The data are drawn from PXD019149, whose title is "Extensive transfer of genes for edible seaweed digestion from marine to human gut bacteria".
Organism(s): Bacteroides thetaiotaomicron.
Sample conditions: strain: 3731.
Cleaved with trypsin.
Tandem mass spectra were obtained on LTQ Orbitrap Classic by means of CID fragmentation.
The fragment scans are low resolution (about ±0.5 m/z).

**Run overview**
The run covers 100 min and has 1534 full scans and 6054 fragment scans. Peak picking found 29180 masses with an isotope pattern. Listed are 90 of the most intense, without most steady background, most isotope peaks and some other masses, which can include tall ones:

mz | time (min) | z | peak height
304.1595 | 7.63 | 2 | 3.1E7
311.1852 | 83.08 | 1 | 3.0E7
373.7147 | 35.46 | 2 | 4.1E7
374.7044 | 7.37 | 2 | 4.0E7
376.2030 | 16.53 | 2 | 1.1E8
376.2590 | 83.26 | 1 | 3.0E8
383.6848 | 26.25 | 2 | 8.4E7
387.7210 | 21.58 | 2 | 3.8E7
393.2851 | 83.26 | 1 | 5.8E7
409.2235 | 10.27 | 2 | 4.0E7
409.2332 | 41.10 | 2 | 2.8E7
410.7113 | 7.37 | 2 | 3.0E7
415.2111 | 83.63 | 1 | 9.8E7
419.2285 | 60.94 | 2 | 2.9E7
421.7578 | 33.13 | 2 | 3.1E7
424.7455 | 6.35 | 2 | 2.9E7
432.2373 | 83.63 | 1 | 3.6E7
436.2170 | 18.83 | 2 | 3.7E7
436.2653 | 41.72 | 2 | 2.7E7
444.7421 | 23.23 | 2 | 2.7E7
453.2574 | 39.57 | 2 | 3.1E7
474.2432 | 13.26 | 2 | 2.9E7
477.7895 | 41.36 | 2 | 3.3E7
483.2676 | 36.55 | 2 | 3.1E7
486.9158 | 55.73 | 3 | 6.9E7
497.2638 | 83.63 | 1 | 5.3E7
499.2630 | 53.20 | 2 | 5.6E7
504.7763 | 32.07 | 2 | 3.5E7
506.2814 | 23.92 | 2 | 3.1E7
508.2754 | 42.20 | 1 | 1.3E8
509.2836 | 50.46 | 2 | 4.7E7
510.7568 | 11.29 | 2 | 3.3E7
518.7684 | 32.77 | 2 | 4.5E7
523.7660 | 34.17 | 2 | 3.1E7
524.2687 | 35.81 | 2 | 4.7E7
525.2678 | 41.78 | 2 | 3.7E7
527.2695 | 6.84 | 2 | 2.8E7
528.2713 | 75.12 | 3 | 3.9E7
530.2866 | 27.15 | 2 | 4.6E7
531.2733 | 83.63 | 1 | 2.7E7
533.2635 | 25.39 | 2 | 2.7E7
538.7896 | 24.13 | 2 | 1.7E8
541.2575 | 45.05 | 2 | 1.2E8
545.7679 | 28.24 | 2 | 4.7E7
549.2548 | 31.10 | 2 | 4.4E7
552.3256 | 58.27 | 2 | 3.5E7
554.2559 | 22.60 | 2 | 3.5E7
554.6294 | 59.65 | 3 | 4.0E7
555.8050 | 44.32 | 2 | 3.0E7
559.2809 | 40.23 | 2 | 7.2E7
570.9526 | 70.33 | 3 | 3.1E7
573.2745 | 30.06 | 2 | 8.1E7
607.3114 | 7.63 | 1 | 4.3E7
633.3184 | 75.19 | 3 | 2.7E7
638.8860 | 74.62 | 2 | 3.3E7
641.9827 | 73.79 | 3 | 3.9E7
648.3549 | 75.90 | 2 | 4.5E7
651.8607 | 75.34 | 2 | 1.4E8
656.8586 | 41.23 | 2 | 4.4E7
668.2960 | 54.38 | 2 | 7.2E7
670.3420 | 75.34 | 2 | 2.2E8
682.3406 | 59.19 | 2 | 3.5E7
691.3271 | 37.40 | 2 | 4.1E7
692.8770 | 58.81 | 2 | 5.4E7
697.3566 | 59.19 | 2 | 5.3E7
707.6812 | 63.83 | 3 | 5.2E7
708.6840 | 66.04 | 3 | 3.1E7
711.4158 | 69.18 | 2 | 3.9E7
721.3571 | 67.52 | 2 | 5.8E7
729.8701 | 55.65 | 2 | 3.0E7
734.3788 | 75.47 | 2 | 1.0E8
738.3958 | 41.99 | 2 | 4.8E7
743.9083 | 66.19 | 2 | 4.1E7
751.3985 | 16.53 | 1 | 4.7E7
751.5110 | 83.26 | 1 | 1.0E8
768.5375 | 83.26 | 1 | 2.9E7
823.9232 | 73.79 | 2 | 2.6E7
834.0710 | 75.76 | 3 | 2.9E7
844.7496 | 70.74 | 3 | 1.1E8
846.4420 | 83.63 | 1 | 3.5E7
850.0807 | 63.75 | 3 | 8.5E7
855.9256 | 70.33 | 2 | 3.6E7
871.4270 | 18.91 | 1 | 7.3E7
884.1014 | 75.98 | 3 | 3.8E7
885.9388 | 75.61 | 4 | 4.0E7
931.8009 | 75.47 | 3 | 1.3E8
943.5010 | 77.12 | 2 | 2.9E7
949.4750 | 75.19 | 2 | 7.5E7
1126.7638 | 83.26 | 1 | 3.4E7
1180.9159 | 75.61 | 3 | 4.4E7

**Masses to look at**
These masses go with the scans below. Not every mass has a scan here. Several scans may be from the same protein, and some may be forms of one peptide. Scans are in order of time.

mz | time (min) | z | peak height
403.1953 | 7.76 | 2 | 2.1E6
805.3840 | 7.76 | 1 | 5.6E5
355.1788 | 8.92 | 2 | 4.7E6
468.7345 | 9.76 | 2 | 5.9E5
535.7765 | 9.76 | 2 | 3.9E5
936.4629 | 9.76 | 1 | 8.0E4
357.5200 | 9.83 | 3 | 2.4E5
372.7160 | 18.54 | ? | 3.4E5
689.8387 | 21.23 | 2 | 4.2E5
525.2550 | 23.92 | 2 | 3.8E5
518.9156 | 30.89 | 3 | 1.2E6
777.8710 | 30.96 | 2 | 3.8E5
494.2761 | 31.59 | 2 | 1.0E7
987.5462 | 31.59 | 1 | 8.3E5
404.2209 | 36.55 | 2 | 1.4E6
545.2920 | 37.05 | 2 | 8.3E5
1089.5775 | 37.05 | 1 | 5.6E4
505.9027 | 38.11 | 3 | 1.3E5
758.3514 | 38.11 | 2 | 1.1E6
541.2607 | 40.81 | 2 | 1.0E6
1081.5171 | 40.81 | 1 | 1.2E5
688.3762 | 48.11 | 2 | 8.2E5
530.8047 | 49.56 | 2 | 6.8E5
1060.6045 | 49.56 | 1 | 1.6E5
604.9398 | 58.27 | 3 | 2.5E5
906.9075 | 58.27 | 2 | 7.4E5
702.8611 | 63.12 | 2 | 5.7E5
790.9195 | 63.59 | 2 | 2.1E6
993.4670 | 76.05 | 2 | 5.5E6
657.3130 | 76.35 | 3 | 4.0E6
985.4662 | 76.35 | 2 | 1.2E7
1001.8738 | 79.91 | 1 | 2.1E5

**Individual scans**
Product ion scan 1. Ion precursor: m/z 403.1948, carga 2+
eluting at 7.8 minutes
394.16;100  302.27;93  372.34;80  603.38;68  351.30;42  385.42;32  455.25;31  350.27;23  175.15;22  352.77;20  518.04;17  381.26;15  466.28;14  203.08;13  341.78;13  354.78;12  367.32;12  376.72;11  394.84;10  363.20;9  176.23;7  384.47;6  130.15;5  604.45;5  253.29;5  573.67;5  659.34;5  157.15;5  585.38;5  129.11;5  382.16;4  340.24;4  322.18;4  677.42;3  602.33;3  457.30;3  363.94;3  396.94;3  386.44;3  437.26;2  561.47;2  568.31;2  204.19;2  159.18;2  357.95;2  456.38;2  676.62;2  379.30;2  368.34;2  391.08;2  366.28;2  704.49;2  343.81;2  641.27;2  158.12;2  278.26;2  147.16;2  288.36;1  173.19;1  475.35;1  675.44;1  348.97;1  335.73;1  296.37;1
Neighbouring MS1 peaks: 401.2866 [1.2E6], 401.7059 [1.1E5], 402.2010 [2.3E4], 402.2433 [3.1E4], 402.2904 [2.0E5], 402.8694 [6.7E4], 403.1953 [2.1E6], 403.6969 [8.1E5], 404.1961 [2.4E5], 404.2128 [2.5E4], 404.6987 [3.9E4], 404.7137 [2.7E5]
Best hit: TTHDFGK
How sure: almost certain
Fragment matches:
m/z 129.11: y1-H2O
m/z 130.15: y1-NH3
m/z 147.16: y1
m/z 175.15: a2
m/z 203.08: b2
m/z 204.19: y2
m/z 302.27: y5(2+)
m/z 322.18: b3-H2O
m/z 340.24: b3
m/z 351.30: y3
m/z 352.77: y6(2+)
m/z 394.16: prec-H2O(2+)
m/z 437.26: b4-H2O
m/z 455.25: b4
m/z 456.38: b4 M+1
m/z 466.28: y4
m/z 585.38: y5-H2O
m/z 602.33: b5
m/z 603.38: y5
m/z 604.45: y5 M+1
m/z 659.34: b6

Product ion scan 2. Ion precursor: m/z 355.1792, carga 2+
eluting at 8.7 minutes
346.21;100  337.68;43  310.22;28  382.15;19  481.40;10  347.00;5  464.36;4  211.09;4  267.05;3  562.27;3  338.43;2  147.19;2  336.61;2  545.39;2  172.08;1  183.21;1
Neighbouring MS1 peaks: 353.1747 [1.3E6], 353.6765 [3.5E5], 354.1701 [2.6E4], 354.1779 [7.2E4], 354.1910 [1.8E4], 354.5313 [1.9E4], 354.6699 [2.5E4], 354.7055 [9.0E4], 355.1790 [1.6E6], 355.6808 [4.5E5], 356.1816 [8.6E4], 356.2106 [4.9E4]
Best hit: not identified

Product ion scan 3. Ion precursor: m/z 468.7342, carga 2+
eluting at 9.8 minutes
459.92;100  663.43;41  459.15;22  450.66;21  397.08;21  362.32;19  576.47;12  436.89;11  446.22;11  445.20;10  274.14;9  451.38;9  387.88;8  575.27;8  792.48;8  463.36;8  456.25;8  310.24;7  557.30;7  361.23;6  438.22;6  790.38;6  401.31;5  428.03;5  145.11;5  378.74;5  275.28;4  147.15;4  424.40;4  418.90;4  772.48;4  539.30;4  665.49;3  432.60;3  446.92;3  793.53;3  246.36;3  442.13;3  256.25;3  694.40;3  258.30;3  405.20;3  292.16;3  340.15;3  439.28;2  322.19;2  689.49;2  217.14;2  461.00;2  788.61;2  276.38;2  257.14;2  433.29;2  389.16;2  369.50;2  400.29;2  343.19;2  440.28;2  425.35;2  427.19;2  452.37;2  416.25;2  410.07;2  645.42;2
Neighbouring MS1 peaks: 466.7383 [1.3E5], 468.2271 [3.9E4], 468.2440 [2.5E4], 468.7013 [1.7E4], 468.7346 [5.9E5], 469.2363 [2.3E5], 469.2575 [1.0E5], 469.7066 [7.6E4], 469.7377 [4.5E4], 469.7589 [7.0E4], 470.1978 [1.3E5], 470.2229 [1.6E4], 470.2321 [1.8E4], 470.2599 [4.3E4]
Best hit: SGESLTSQK
How sure: almost certain
Fragment matches:
m/z 145.11: b2
m/z 147.15: y1
m/z 258.30: y2-NH3
m/z 274.14: b3
m/z 275.28: y2
m/z 343.19: b4-H2O
m/z 361.23: b4
m/z 362.32: y3
m/z 387.88: y7-H2O(2+)
m/z 397.08: y7(2+)
m/z 446.22: y4-NH3 or a5
m/z 456.25: b5-H2O
m/z 459.92: prec-H2O(2+)
m/z 463.36: y4
m/z 557.30: b6-H2O
m/z 575.27: b6
m/z 576.47: y5
m/z 663.43: y6
m/z 772.48: b8-H2O
m/z 790.38: b8
m/z 792.48: y7
m/z 793.53: y7 M+1

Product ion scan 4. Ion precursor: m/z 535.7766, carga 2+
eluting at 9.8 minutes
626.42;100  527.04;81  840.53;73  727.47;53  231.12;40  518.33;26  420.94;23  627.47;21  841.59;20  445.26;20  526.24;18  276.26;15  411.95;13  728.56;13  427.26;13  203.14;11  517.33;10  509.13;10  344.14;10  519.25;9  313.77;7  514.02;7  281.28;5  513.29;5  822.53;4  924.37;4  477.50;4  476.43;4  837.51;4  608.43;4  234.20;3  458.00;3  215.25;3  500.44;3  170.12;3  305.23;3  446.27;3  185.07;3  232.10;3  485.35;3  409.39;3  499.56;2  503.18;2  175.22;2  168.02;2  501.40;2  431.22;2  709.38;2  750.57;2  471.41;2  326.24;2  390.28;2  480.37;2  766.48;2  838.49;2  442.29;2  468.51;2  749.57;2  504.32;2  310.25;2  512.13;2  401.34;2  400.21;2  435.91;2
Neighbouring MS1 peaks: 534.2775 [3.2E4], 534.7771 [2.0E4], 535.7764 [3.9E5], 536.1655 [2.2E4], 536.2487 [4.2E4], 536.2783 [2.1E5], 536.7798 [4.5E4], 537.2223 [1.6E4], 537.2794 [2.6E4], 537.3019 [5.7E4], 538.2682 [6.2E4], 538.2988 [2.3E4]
Best hit: TELTPSHASK
How sure: almost certain
Fragment matches:
m/z 203.14: a2
m/z 231.12: b2
m/z 234.20: y2
m/z 305.23: y3
m/z 313.77: y6(2+)
m/z 326.24: b3-H2O
m/z 344.14: b3
m/z 411.95: y8-H2O(2+)
m/z 420.94: y8(2+)
m/z 427.26: b4-H2O
m/z 442.29: y4
m/z 445.26: b4
m/z 446.27: b4 M+1
m/z 485.35: y9(2+)
m/z 527.04: prec-H2O(2+)
m/z 608.43: y6-H2O
m/z 626.42: y6
m/z 627.47: y6 M+1
m/z 709.38: y7-H2O
m/z 727.47: y7
m/z 728.56: y7 M+1
m/z 822.53: y8-H2O
m/z 837.51: b8
m/z 838.49: b8 M+1
m/z 840.53: y8
m/z 841.59: y8 M+1
m/z 924.37: b9

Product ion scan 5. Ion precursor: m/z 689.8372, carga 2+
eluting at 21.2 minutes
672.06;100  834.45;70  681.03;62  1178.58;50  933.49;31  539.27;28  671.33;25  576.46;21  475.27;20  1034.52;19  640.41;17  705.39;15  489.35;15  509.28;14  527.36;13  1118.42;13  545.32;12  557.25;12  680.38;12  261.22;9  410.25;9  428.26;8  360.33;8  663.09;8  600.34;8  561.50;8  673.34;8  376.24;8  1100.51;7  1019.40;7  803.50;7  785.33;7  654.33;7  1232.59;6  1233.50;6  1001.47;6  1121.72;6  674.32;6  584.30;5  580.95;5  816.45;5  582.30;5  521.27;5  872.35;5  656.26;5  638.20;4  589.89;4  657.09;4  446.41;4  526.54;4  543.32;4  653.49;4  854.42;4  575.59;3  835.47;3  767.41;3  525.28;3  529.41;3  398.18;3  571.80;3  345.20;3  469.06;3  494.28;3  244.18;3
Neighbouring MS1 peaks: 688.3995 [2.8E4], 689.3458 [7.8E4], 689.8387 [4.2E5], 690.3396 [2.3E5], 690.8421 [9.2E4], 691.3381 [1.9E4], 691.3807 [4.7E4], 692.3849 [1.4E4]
Best hit: VTGSTVEESEVNK
How sure: almost certain
Fragment matches:
m/z 244.18: y2-NH3
m/z 261.22: y2
m/z 345.20: b4
m/z 360.33: y3
m/z 428.26: b5-H2O
m/z 446.41: b5
m/z 489.35: y4
m/z 527.36: b6-H2O
m/z 545.32: b6
m/z 561.50: y10(2+)
m/z 576.46: y5
m/z 589.89: y11(2+)
m/z 640.41: y12(2+)
m/z 681.03: prec-H2O(2+)
m/z 705.39: y6
m/z 785.33: b8-H2O
m/z 803.50: b8
m/z 816.45: y7-H2O
m/z 834.45: y7
m/z 835.47: y7 M+1
m/z 872.35: b9-H2O
m/z 933.49: y8
m/z 1001.47: b10-H2O
m/z 1019.40: b10
m/z 1034.52: y9
m/z 1100.51: b11-H2O
m/z 1118.42: b11
m/z 1121.72: y10
m/z 1178.58: y11
m/z 1232.59: b12
m/z 1233.50: b12 M+1

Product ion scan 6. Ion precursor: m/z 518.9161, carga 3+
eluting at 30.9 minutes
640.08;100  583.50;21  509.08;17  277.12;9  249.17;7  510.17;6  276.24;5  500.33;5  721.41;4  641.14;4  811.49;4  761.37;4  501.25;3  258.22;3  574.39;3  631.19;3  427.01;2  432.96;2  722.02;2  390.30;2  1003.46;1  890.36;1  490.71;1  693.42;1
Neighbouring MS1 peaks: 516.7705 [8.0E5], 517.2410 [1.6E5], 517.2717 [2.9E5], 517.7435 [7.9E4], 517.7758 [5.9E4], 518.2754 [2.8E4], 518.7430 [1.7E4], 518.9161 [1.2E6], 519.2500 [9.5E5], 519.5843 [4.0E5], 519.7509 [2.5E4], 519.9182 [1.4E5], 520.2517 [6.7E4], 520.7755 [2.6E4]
Best hit: LYIEGDM(+15.99)TPKDEK
How sure: almost certain
Fragment matches:
m/z 249.17: a2
m/z 258.22: y2-H2O
m/z 276.24: y2
m/z 277.12: b2
m/z 390.30: b3
m/z 427.01: y11(3+)
m/z 432.96: y7(2+)
m/z 583.50: y10(2+)
m/z 640.08: y11(2+)
m/z 721.41: y12(2+)

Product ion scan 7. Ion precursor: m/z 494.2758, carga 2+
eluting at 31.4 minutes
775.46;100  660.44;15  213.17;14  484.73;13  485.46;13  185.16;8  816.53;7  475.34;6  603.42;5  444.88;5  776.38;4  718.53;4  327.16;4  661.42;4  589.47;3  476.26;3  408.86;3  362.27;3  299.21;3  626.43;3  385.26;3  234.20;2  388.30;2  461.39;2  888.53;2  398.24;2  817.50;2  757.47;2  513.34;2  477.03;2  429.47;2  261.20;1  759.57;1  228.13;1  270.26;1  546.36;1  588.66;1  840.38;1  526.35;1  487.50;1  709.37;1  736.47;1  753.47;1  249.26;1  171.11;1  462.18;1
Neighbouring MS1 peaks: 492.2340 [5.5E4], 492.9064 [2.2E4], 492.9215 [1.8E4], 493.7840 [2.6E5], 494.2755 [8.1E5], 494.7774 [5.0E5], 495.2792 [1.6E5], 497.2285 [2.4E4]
Best hit: GLGVAQDLSK
How sure: highly likely
Fragment matches:
m/z 234.20: y2
m/z 299.21: a4
m/z 327.16: b4
m/z 485.46: prec-H2O(2+)

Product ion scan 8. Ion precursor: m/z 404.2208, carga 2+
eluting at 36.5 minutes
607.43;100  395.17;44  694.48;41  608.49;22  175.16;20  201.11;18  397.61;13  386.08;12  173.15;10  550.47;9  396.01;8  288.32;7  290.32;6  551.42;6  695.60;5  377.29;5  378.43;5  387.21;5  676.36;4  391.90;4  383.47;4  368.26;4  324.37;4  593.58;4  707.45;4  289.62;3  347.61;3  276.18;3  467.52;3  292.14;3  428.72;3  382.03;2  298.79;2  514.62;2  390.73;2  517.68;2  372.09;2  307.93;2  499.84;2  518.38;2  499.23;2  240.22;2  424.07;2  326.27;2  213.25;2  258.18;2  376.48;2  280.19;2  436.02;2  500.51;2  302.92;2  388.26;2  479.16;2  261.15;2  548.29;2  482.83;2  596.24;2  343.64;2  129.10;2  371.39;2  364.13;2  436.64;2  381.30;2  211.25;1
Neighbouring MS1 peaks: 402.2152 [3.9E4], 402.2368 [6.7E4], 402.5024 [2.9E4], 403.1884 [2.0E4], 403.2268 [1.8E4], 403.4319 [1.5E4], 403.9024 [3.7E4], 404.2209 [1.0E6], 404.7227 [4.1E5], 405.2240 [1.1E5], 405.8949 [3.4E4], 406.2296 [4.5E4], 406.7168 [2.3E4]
Best hit: ISGFIDR
How sure: more likely than not
Fragment matches:
m/z 173.15: a2
m/z 175.16: y1
m/z 201.11: b2
m/z 290.32: y2
m/z 395.17: prec-H2O(2+)
m/z 518.38: b5
m/z 550.47: y4
m/z 607.43: y5
m/z 608.49: y5 M+1
m/z 676.36: y6-H2O
m/z 694.48: y6
m/z 695.60: y6 M+1

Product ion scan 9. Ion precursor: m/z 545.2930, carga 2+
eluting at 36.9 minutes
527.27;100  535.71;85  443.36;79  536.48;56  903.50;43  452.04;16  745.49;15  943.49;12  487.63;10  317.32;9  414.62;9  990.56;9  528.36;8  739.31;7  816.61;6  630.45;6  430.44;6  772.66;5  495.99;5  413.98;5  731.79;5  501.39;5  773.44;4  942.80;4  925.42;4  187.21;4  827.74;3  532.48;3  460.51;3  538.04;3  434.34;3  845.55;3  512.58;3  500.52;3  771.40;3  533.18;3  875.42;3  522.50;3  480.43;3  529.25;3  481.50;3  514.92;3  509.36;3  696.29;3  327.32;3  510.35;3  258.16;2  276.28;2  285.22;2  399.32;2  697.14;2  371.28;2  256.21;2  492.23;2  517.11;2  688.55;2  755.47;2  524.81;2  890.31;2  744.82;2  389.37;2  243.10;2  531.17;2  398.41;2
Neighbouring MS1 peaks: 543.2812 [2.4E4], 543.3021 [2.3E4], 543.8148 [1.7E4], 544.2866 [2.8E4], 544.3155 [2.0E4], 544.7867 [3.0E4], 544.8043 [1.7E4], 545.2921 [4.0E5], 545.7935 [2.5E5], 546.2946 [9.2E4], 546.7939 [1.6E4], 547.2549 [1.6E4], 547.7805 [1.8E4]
Best hit: VSSADEALGIK
How sure: almost certain
Fragment matches:
m/z 187.21: b2
m/z 256.21: b3-H2O
m/z 317.32: y3
m/z 327.32: b4-H2O
m/z 430.44: y4
m/z 443.36: y9-H2O(2+)
m/z 501.39: y5
m/z 630.45: y6
m/z 745.49: y7
m/z 755.47: b8-H2O
m/z 773.44: b8
m/z 816.61: y8
m/z 903.50: y9
m/z 943.49: b10
m/z 990.56: y10

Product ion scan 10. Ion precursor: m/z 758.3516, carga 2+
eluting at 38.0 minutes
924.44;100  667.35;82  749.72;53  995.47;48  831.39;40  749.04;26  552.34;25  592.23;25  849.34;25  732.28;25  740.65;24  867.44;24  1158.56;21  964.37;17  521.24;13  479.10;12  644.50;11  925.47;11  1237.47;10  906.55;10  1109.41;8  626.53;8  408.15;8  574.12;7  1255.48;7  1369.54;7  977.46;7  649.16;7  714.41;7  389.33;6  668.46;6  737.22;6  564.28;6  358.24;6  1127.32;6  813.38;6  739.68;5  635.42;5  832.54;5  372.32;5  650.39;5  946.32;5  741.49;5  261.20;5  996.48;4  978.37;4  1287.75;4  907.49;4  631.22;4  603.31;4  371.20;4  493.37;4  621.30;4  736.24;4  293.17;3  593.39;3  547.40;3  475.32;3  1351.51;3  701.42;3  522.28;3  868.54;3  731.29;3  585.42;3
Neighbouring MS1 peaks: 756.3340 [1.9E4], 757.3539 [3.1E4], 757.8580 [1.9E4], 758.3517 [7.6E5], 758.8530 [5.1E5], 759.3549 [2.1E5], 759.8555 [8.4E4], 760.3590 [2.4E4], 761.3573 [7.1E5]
Best hit: LDEYAGTVDYQNK
How sure: almost certain
Fragment matches:
m/z 261.20: y2
m/z 358.24: b3
m/z 371.20: y3-H2O
m/z 389.33: y3
m/z 493.37: a4
m/z 521.24: b4
m/z 522.28: b4 M+1
m/z 552.34: y4
m/z 564.28: a5
m/z 592.23: b5
m/z 593.39: b5 M+1
m/z 621.30: a6
m/z 631.22: b6-H2O
m/z 644.50: y11(2+)
m/z 667.35: y5
m/z 668.46: y5 M+1
m/z 732.28: b7-H2O
m/z 749.72: prec-H2O(2+)
m/z 831.39: b8-H2O
m/z 832.54: b8-H2O M+1
m/z 849.34: b8
m/z 867.44: y7
m/z 868.54: y7 M+1
m/z 924.44: y8
m/z 925.47: y8 M+1
m/z 946.32: b9-H2O
m/z 964.37: b9
m/z 977.46: y9-H2O
m/z 995.47: y9
m/z 996.48: y9 M+1
m/z 1109.41: b10-H2O
m/z 1158.56: y10
m/z 1237.47: b11-H2O
m/z 1255.48: b11
m/z 1351.51: b12-H2O
m/z 1369.54: b12

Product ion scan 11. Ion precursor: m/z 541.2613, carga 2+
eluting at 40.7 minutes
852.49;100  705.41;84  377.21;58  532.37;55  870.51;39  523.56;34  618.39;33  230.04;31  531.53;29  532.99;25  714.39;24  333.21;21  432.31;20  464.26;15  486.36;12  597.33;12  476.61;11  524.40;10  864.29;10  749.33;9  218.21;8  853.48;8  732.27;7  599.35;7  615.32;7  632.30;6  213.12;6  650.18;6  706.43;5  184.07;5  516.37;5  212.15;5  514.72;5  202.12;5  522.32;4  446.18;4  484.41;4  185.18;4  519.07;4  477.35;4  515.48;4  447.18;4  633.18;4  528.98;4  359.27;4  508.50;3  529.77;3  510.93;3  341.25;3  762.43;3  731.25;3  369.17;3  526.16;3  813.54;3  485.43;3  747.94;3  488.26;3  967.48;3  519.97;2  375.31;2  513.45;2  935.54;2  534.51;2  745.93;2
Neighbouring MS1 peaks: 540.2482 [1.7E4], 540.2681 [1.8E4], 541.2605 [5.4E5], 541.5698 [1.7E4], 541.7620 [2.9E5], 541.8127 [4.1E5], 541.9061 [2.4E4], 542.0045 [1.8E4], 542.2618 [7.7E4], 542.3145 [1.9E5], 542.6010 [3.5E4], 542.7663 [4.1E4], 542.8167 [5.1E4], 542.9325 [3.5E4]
Best hit: NDFSSVVDAK
How sure: almost certain
Fragment matches:
m/z 202.12: a2
m/z 212.15: b2-H2O
m/z 213.12: b2-NH3
m/z 218.21: y2
m/z 230.04: b2
m/z 333.21: y3
m/z 359.27: b3-H2O
m/z 377.21: b3
m/z 432.31: y4
m/z 446.18: b4-H2O
m/z 464.26: b4
m/z 532.37: prec-H2O(2+)
m/z 618.39: y6
m/z 632.30: b6-H2O
m/z 705.41: y7
m/z 706.43: y7 M+1
m/z 732.27: b7-NH3
m/z 749.33: b7
m/z 852.49: y8
m/z 853.48: y8 M+1
m/z 864.29: b8
m/z 935.54: b9
m/z 967.48: y9

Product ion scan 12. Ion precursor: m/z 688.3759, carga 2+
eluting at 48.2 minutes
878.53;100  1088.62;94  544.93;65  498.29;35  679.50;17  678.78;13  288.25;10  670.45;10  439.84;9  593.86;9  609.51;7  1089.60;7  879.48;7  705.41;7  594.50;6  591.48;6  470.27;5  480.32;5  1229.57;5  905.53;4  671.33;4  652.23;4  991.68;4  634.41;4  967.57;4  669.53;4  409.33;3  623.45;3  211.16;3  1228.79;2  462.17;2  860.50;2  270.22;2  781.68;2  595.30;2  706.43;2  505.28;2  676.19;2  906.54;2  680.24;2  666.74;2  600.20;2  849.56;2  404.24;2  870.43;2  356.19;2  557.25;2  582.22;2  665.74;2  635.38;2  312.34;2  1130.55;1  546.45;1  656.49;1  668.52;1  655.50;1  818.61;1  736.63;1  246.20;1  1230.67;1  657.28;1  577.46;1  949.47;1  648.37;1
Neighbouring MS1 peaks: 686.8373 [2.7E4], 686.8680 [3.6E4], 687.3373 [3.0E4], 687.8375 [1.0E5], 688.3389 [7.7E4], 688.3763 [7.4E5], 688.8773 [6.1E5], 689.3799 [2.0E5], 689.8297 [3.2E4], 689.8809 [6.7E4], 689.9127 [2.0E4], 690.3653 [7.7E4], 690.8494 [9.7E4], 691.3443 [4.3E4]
Best hit: TGEPLPGTTIYVK
How sure: almost certain
Fragment matches:
m/z 270.22: b3-H2O
m/z 288.25: b3
m/z 409.33: y3
m/z 439.84: y8(2+)
m/z 470.27: a5
m/z 480.32: b5-H2O
m/z 498.29: b5
m/z 505.28: y4-NH3
m/z 544.93: y10(2+)
m/z 609.51: y11(2+)
m/z 623.45: y5
m/z 634.41: b7-H2O
m/z 635.38: b7-H2O M+1
m/z 652.23: b7
m/z 679.50: prec-H2O(2+)
m/z 860.50: y8-H2O
m/z 878.53: y8
m/z 879.48: y8 M+1
m/z 967.57: b10
m/z 991.68: y9
m/z 1088.62: y10
m/z 1089.60: y10 M+1
m/z 1229.57: b12
m/z 1230.67: b12 M+1

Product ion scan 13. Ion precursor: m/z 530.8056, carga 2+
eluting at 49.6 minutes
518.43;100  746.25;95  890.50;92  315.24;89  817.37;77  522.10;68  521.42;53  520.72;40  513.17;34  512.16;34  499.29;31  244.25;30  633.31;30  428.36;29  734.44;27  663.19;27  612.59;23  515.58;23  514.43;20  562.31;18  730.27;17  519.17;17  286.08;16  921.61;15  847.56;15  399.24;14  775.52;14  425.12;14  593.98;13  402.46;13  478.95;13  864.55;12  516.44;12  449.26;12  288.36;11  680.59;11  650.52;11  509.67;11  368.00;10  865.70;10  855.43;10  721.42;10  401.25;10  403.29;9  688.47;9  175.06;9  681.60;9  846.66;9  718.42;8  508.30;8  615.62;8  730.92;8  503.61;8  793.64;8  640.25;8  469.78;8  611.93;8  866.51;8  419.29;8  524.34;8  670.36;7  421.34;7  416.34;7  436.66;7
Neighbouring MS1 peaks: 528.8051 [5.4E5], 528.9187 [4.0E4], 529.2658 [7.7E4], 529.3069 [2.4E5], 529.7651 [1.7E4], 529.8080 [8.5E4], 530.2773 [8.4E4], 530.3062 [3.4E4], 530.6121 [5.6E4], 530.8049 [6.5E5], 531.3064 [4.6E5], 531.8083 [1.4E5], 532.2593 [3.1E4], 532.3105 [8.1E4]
Best hit: AVDYIALAPK
How sure: almost certain
Fragment matches:
m/z 244.25: y2
m/z 286.08: b3
m/z 315.24: y3
m/z 421.34: a4
m/z 428.36: y4
m/z 436.66: y8-H2O(2+)
m/z 449.26: b4
m/z 499.29: y5
m/z 522.10: prec-H2O(2+)
m/z 562.31: b5
m/z 612.59: y6
m/z 633.31: b6
m/z 746.25: b7
m/z 775.52: y7
m/z 817.37: b8
m/z 890.50: y8

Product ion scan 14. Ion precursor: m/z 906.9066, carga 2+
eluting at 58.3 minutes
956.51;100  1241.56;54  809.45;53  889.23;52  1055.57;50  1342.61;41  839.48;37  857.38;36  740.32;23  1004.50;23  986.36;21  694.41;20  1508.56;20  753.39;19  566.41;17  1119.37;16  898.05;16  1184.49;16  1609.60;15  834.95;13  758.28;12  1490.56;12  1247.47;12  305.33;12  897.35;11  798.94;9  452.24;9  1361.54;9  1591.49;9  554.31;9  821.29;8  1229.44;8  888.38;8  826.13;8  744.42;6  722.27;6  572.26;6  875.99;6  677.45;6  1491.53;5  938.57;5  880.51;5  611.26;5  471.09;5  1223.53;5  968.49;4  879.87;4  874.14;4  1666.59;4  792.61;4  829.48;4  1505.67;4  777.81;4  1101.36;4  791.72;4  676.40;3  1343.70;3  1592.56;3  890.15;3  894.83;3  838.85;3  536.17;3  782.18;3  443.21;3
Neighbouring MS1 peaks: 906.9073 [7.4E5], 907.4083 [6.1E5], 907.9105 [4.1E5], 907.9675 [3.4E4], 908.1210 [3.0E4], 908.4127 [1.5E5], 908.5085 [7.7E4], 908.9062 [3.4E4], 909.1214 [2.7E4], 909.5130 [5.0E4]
Best hit: GSYYTGEVFDQNFTGK
How sure: almost certain
Fragment matches:
m/z 305.33: y3
m/z 443.21: a4
m/z 452.24: y4
m/z 471.09: b4
m/z 554.31: b5-H2O
m/z 566.41: y5
m/z 572.26: b5
m/z 611.26: b6-H2O
m/z 676.40: y6-H2O
m/z 677.45: y6-NH3
m/z 694.41: y6
m/z 740.32: b7-H2O
m/z 744.42: y13-H2O(2+)
m/z 753.39: y13(2+)
m/z 758.28: b7
m/z 809.45: y7
m/z 829.48: a8
m/z 834.95: y14(2+)
m/z 839.48: b8-H2O
m/z 857.38: b8
m/z 898.05: prec-H2O(2+)
m/z 938.57: y8-H2O
m/z 956.51: y8
m/z 986.36: b9-H2O
m/z 1004.50: b9
m/z 1055.57: y9
m/z 1101.36: b10-H2O
m/z 1119.37: b10
m/z 1184.49: y10
m/z 1223.53: y11-H2O
m/z 1229.44: b11-H2O
m/z 1241.56: y11
m/z 1247.47: b11
m/z 1342.61: y12
m/z 1361.54: b12
m/z 1490.56: b13-H2O
m/z 1505.67: y13
m/z 1508.56: b13
m/z 1591.49: b14-H2O
m/z 1609.60: b14
m/z 1666.59: b15

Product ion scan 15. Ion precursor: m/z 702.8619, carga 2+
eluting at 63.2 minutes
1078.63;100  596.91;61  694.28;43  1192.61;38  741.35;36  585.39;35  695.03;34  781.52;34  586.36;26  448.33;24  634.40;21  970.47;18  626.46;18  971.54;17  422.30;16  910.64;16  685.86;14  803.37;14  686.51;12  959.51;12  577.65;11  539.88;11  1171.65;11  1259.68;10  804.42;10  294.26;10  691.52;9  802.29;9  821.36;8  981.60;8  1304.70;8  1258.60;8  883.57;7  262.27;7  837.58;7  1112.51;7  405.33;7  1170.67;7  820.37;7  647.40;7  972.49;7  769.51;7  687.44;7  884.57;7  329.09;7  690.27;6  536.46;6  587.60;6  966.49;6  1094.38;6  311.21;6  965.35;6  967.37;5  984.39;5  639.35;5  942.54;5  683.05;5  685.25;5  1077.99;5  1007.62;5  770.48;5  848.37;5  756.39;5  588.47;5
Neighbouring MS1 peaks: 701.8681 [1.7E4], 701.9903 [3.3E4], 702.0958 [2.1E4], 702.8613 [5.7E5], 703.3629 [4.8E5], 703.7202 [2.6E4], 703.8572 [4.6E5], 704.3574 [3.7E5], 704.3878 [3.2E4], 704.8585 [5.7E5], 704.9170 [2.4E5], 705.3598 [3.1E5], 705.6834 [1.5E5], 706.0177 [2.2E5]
Best hit: AYSISNALYQFK
How sure: almost certain
Fragment matches:
m/z 294.26: y2 or a3
m/z 405.33: y3-NH3
m/z 422.30: y3
m/z 585.39: y4
m/z 690.27: b7-NH3
m/z 694.28: prec-H2O(2+)
m/z 769.51: y6
m/z 802.29: b8-H2O
m/z 803.37: b8-NH3
m/z 820.37: b8
m/z 883.57: y7
m/z 966.49: b9-NH3
m/z 970.47: y8
m/z 1170.67: y10
m/z 1258.60: b11

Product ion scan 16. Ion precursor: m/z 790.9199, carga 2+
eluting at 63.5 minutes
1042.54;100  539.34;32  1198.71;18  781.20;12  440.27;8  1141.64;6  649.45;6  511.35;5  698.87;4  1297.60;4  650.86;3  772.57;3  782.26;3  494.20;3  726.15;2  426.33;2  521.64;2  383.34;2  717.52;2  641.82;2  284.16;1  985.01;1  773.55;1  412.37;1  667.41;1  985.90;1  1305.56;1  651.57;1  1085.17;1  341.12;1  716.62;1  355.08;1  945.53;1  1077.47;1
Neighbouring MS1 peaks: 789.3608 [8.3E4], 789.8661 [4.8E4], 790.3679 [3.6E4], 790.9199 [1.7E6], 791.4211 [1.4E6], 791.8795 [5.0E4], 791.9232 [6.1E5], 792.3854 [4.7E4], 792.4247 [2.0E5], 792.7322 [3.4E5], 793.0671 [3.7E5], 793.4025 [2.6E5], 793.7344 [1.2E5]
Best hit: AIVVGVPYDYDITR
How sure: almost certain
Fragment matches:
m/z 440.27: b5
m/z 511.35: a6
m/z 539.34: b6
m/z 667.41: y5
m/z 698.87: y12(2+)
m/z 1042.54: y8
m/z 1141.64: y9
m/z 1198.71: y10
m/z 1297.60: y11

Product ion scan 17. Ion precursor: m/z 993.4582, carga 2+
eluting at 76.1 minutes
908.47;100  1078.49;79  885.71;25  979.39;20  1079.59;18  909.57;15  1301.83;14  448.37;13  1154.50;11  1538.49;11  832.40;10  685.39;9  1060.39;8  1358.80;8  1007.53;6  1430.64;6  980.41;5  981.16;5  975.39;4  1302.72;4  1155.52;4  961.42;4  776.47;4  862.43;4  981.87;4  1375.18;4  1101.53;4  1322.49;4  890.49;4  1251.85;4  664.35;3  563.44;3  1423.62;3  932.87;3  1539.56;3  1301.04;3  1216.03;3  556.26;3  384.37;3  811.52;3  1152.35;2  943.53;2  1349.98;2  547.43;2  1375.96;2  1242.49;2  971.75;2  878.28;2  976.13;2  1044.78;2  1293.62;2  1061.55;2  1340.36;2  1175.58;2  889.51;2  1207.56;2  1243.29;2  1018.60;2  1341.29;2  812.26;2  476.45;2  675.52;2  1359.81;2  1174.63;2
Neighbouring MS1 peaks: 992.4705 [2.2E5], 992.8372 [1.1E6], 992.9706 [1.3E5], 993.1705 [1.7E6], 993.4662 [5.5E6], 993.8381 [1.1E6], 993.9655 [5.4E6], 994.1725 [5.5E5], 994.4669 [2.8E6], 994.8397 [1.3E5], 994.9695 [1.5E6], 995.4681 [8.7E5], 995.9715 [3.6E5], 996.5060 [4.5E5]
Best hit: TDPELEFFVPFTDPGM(+15.99)K
How sure: almost certain
Fragment matches:
m/z 448.37: y4
m/z 556.26: b5
m/z 563.44: y5
m/z 664.35: y6
m/z 685.39: b6
m/z 811.52: y7
m/z 832.40: b7
m/z 885.71: y15(2+)
m/z 890.49: y8-H2O
m/z 908.47: y8
m/z 909.57: y8 M+1
m/z 961.42: b8-H2O
m/z 979.39: b8
m/z 980.41: b8 M+1
m/z 1007.53: y9
m/z 1060.39: b9-H2O
m/z 1061.55: b9-H2O M+1
m/z 1078.49: b9
m/z 1079.59: b9 M+1
m/z 1154.50: y10
m/z 1155.52: y10 M+1
m/z 1175.58: b10
m/z 1301.83: y11
m/z 1302.72: y11 M+1
m/z 1322.49: b11
m/z 1423.62: b12
m/z 1430.64: y12
m/z 1538.49: b13
m/z 1539.56: b13 M+1

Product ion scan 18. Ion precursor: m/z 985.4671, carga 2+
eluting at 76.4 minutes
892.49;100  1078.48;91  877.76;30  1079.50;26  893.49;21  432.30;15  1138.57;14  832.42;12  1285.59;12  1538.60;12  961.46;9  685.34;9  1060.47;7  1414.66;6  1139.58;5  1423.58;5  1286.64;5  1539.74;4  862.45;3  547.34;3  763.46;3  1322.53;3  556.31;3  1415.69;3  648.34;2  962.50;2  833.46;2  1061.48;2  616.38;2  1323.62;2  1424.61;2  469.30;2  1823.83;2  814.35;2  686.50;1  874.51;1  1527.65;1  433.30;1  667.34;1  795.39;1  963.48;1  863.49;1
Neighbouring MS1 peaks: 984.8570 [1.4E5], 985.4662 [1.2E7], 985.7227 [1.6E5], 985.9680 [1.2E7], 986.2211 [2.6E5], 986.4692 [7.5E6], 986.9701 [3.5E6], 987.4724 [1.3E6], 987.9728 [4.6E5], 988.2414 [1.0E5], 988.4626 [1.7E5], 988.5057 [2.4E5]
Compared with scan 17, this peptide measures about 15.98 Da lighter. Shared peaks include that scan's b5, b6, b7, b9, b11, b12 and b13. Shifted by that mass: that scan's y4 to 432.30, y5 to 547.34, y6 to 648.34, y7 to 795.39, y8 to 892.49.
Best hit: TDPELEFFVPFTDPGMK
How sure: almost certain
Fragment matches:
m/z 432.30: y4
m/z 433.30: y4 M+1
m/z 547.34: y5
m/z 556.31: b5
m/z 648.34: y6
m/z 667.34: b6-H2O
m/z 685.34: b6
m/z 686.50: b6 M+1
m/z 795.39: y7
m/z 814.35: b7-H2O
m/z 832.42: b7
m/z 833.46: b7 M+1
m/z 874.51: y8-H2O
m/z 877.76: y15(2+)
m/z 892.49: y8
m/z 893.49: y8 M+1
m/z 961.46: b8-H2O
m/z 962.50: b8-H2O M+1
m/z 1060.47: b9-H2O
m/z 1061.48: b9-H2O M+1
m/z 1078.48: b9
m/z 1079.50: b9 M+1
m/z 1138.57: y10
m/z 1139.58: y10 M+1
m/z 1285.59: y11
m/z 1286.64: y11 M+1
m/z 1322.53: b11
m/z 1323.62: b11 M+1
m/z 1414.66: y12
m/z 1415.69: y12 M+1
m/z 1423.58: b12
m/z 1424.61: b12 M+1
m/z 1538.60: b13
m/z 1539.74: b13 M+1
m/z 1823.83: b16

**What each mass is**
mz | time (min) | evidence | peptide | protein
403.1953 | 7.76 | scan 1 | TTHDFGK | DUF1573 domain-containing protein (A0A0P0FFV4)
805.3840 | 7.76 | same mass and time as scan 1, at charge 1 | TTHDFGK | DUF1573 domain-containing protein (A0A0P0FFV4)
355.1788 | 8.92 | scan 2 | unknown | -
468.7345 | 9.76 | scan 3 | SGESLTSQK | NigD-like protein (A0A415M514)
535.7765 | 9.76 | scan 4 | TELTPSHASK | MarR family transcriptional regulator (A0A7J5JKD1)
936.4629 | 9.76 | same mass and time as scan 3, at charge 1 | SGESLTSQK | NigD-like protein (A0A415M514)
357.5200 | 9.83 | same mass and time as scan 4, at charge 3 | TELTPSHASK | MarR family transcriptional regulator (A0A7J5JKD1)
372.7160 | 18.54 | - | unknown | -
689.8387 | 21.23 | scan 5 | VTGSTVEESEVNK | NigD-like protein (A0A415M514)
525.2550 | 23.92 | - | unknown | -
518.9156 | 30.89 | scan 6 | LYIEGDM(+15.99)TPKDEK | DUF1573 domain-containing protein (A0A0P0FFV4)
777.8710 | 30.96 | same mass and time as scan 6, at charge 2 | LYIEGDM(+15.99)TPKDEK | DUF1573 domain-containing protein (A0A0P0FFV4)
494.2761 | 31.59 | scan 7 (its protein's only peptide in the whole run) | GLGVAQDLSK | SusD/RagB family nutrient-binding outer membrane lipoprotein (A0A414H6C8) (rests on one peptide)
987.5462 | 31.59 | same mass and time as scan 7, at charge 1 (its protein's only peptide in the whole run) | GLGVAQDLSK | SusD/RagB family nutrient-binding outer membrane lipoprotein (A0A414H6C8) (rests on one peptide)
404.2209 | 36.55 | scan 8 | ISGFIDR (uncertain) | hslR, if the peptide is right
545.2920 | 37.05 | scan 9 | VSSADEALGIK | Tetratricopeptide repeat protein (A0A6I0PF42)
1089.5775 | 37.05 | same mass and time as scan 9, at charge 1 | VSSADEALGIK | Tetratricopeptide repeat protein (A0A6I0PF42)
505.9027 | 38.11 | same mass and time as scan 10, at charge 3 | LDEYAGTVDYQNK | Putative glycoside hydrolase (A0A174W2G2)
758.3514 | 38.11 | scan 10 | LDEYAGTVDYQNK | Putative glycoside hydrolase (A0A174W2G2)
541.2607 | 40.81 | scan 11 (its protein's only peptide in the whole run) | NDFSSVVDAK | DUF4738 domain-containing protein (C6IQ29) (rests on one peptide)
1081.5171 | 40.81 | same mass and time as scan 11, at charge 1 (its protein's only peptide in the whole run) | NDFSSVVDAK | DUF4738 domain-containing protein (C6IQ29) (rests on one peptide)
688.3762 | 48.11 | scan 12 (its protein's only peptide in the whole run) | TGEPLPGTTIYVK | TonB-dependent receptor (A0AA46UE87) (rests on one peptide)
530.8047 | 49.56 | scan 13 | AVDYIALAPK | Tetratricopeptide repeat protein (A0A6I0PF42)
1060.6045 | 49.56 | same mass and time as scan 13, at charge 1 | AVDYIALAPK | Tetratricopeptide repeat protein (A0A6I0PF42)
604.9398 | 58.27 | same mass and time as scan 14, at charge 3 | GSYYTGEVFDQNFTGK | Peptidyl-prolyl cis-trans isomerase (A0A139KED9)
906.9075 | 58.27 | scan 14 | GSYYTGEVFDQNFTGK | Peptidyl-prolyl cis-trans isomerase (A0A139KED9)
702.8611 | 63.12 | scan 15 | AYSISNALYQFK | NigD-like protein (A0A415M514)
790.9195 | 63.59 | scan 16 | AIVVGVPYDYDITR | Putative glycoside hydrolase (A0A174W2G2)
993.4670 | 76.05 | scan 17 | TDPELEFFVPFTDPGM(+15.99)K | Peptidyl-prolyl cis-trans isomerase (A0A139KED9)
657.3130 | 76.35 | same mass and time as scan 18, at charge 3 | TDPELEFFVPFTDPGMK | Peptidyl-prolyl cis-trans isomerase (A0A139KED9)
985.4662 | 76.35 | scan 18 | TDPELEFFVPFTDPGMK | Peptidyl-prolyl cis-trans isomerase (A0A139KED9)
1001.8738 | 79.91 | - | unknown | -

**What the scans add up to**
- Scans 1 and 6: 2 peptides of DUF1573 domain-containing protein (BatF92_19370, A0A0P0FFV4). These scans cover residues 31-37 and 119-131 of its 131 residues.
- Scans 3, 5 and 15: 3 peptides of NigD-like protein (DW011_05125, A0A415M514). These scans cover residues 101-109, 144-156 and 200-211 of its 251 residues.
- Scans 9 and 13: 2 peptides of Tetratricopeptide repeat protein (GAO51_05785, A0A6I0PF42). These scans cover residues 115-135 of its 441 residues.
- Scans 10 and 16: 2 peptides of Putative glycoside hydrolase (ERS852557_04145, A0A174W2G2). These scans cover residues 45-71 of its 461 residues.
- Scans 14, 17 and 18: 2 peptides of Peptidyl-prolyl cis-trans isomerase (DW011_03440, A0A139KED9). These scans cover residues 51-67 and 94-109 of its 189 residues.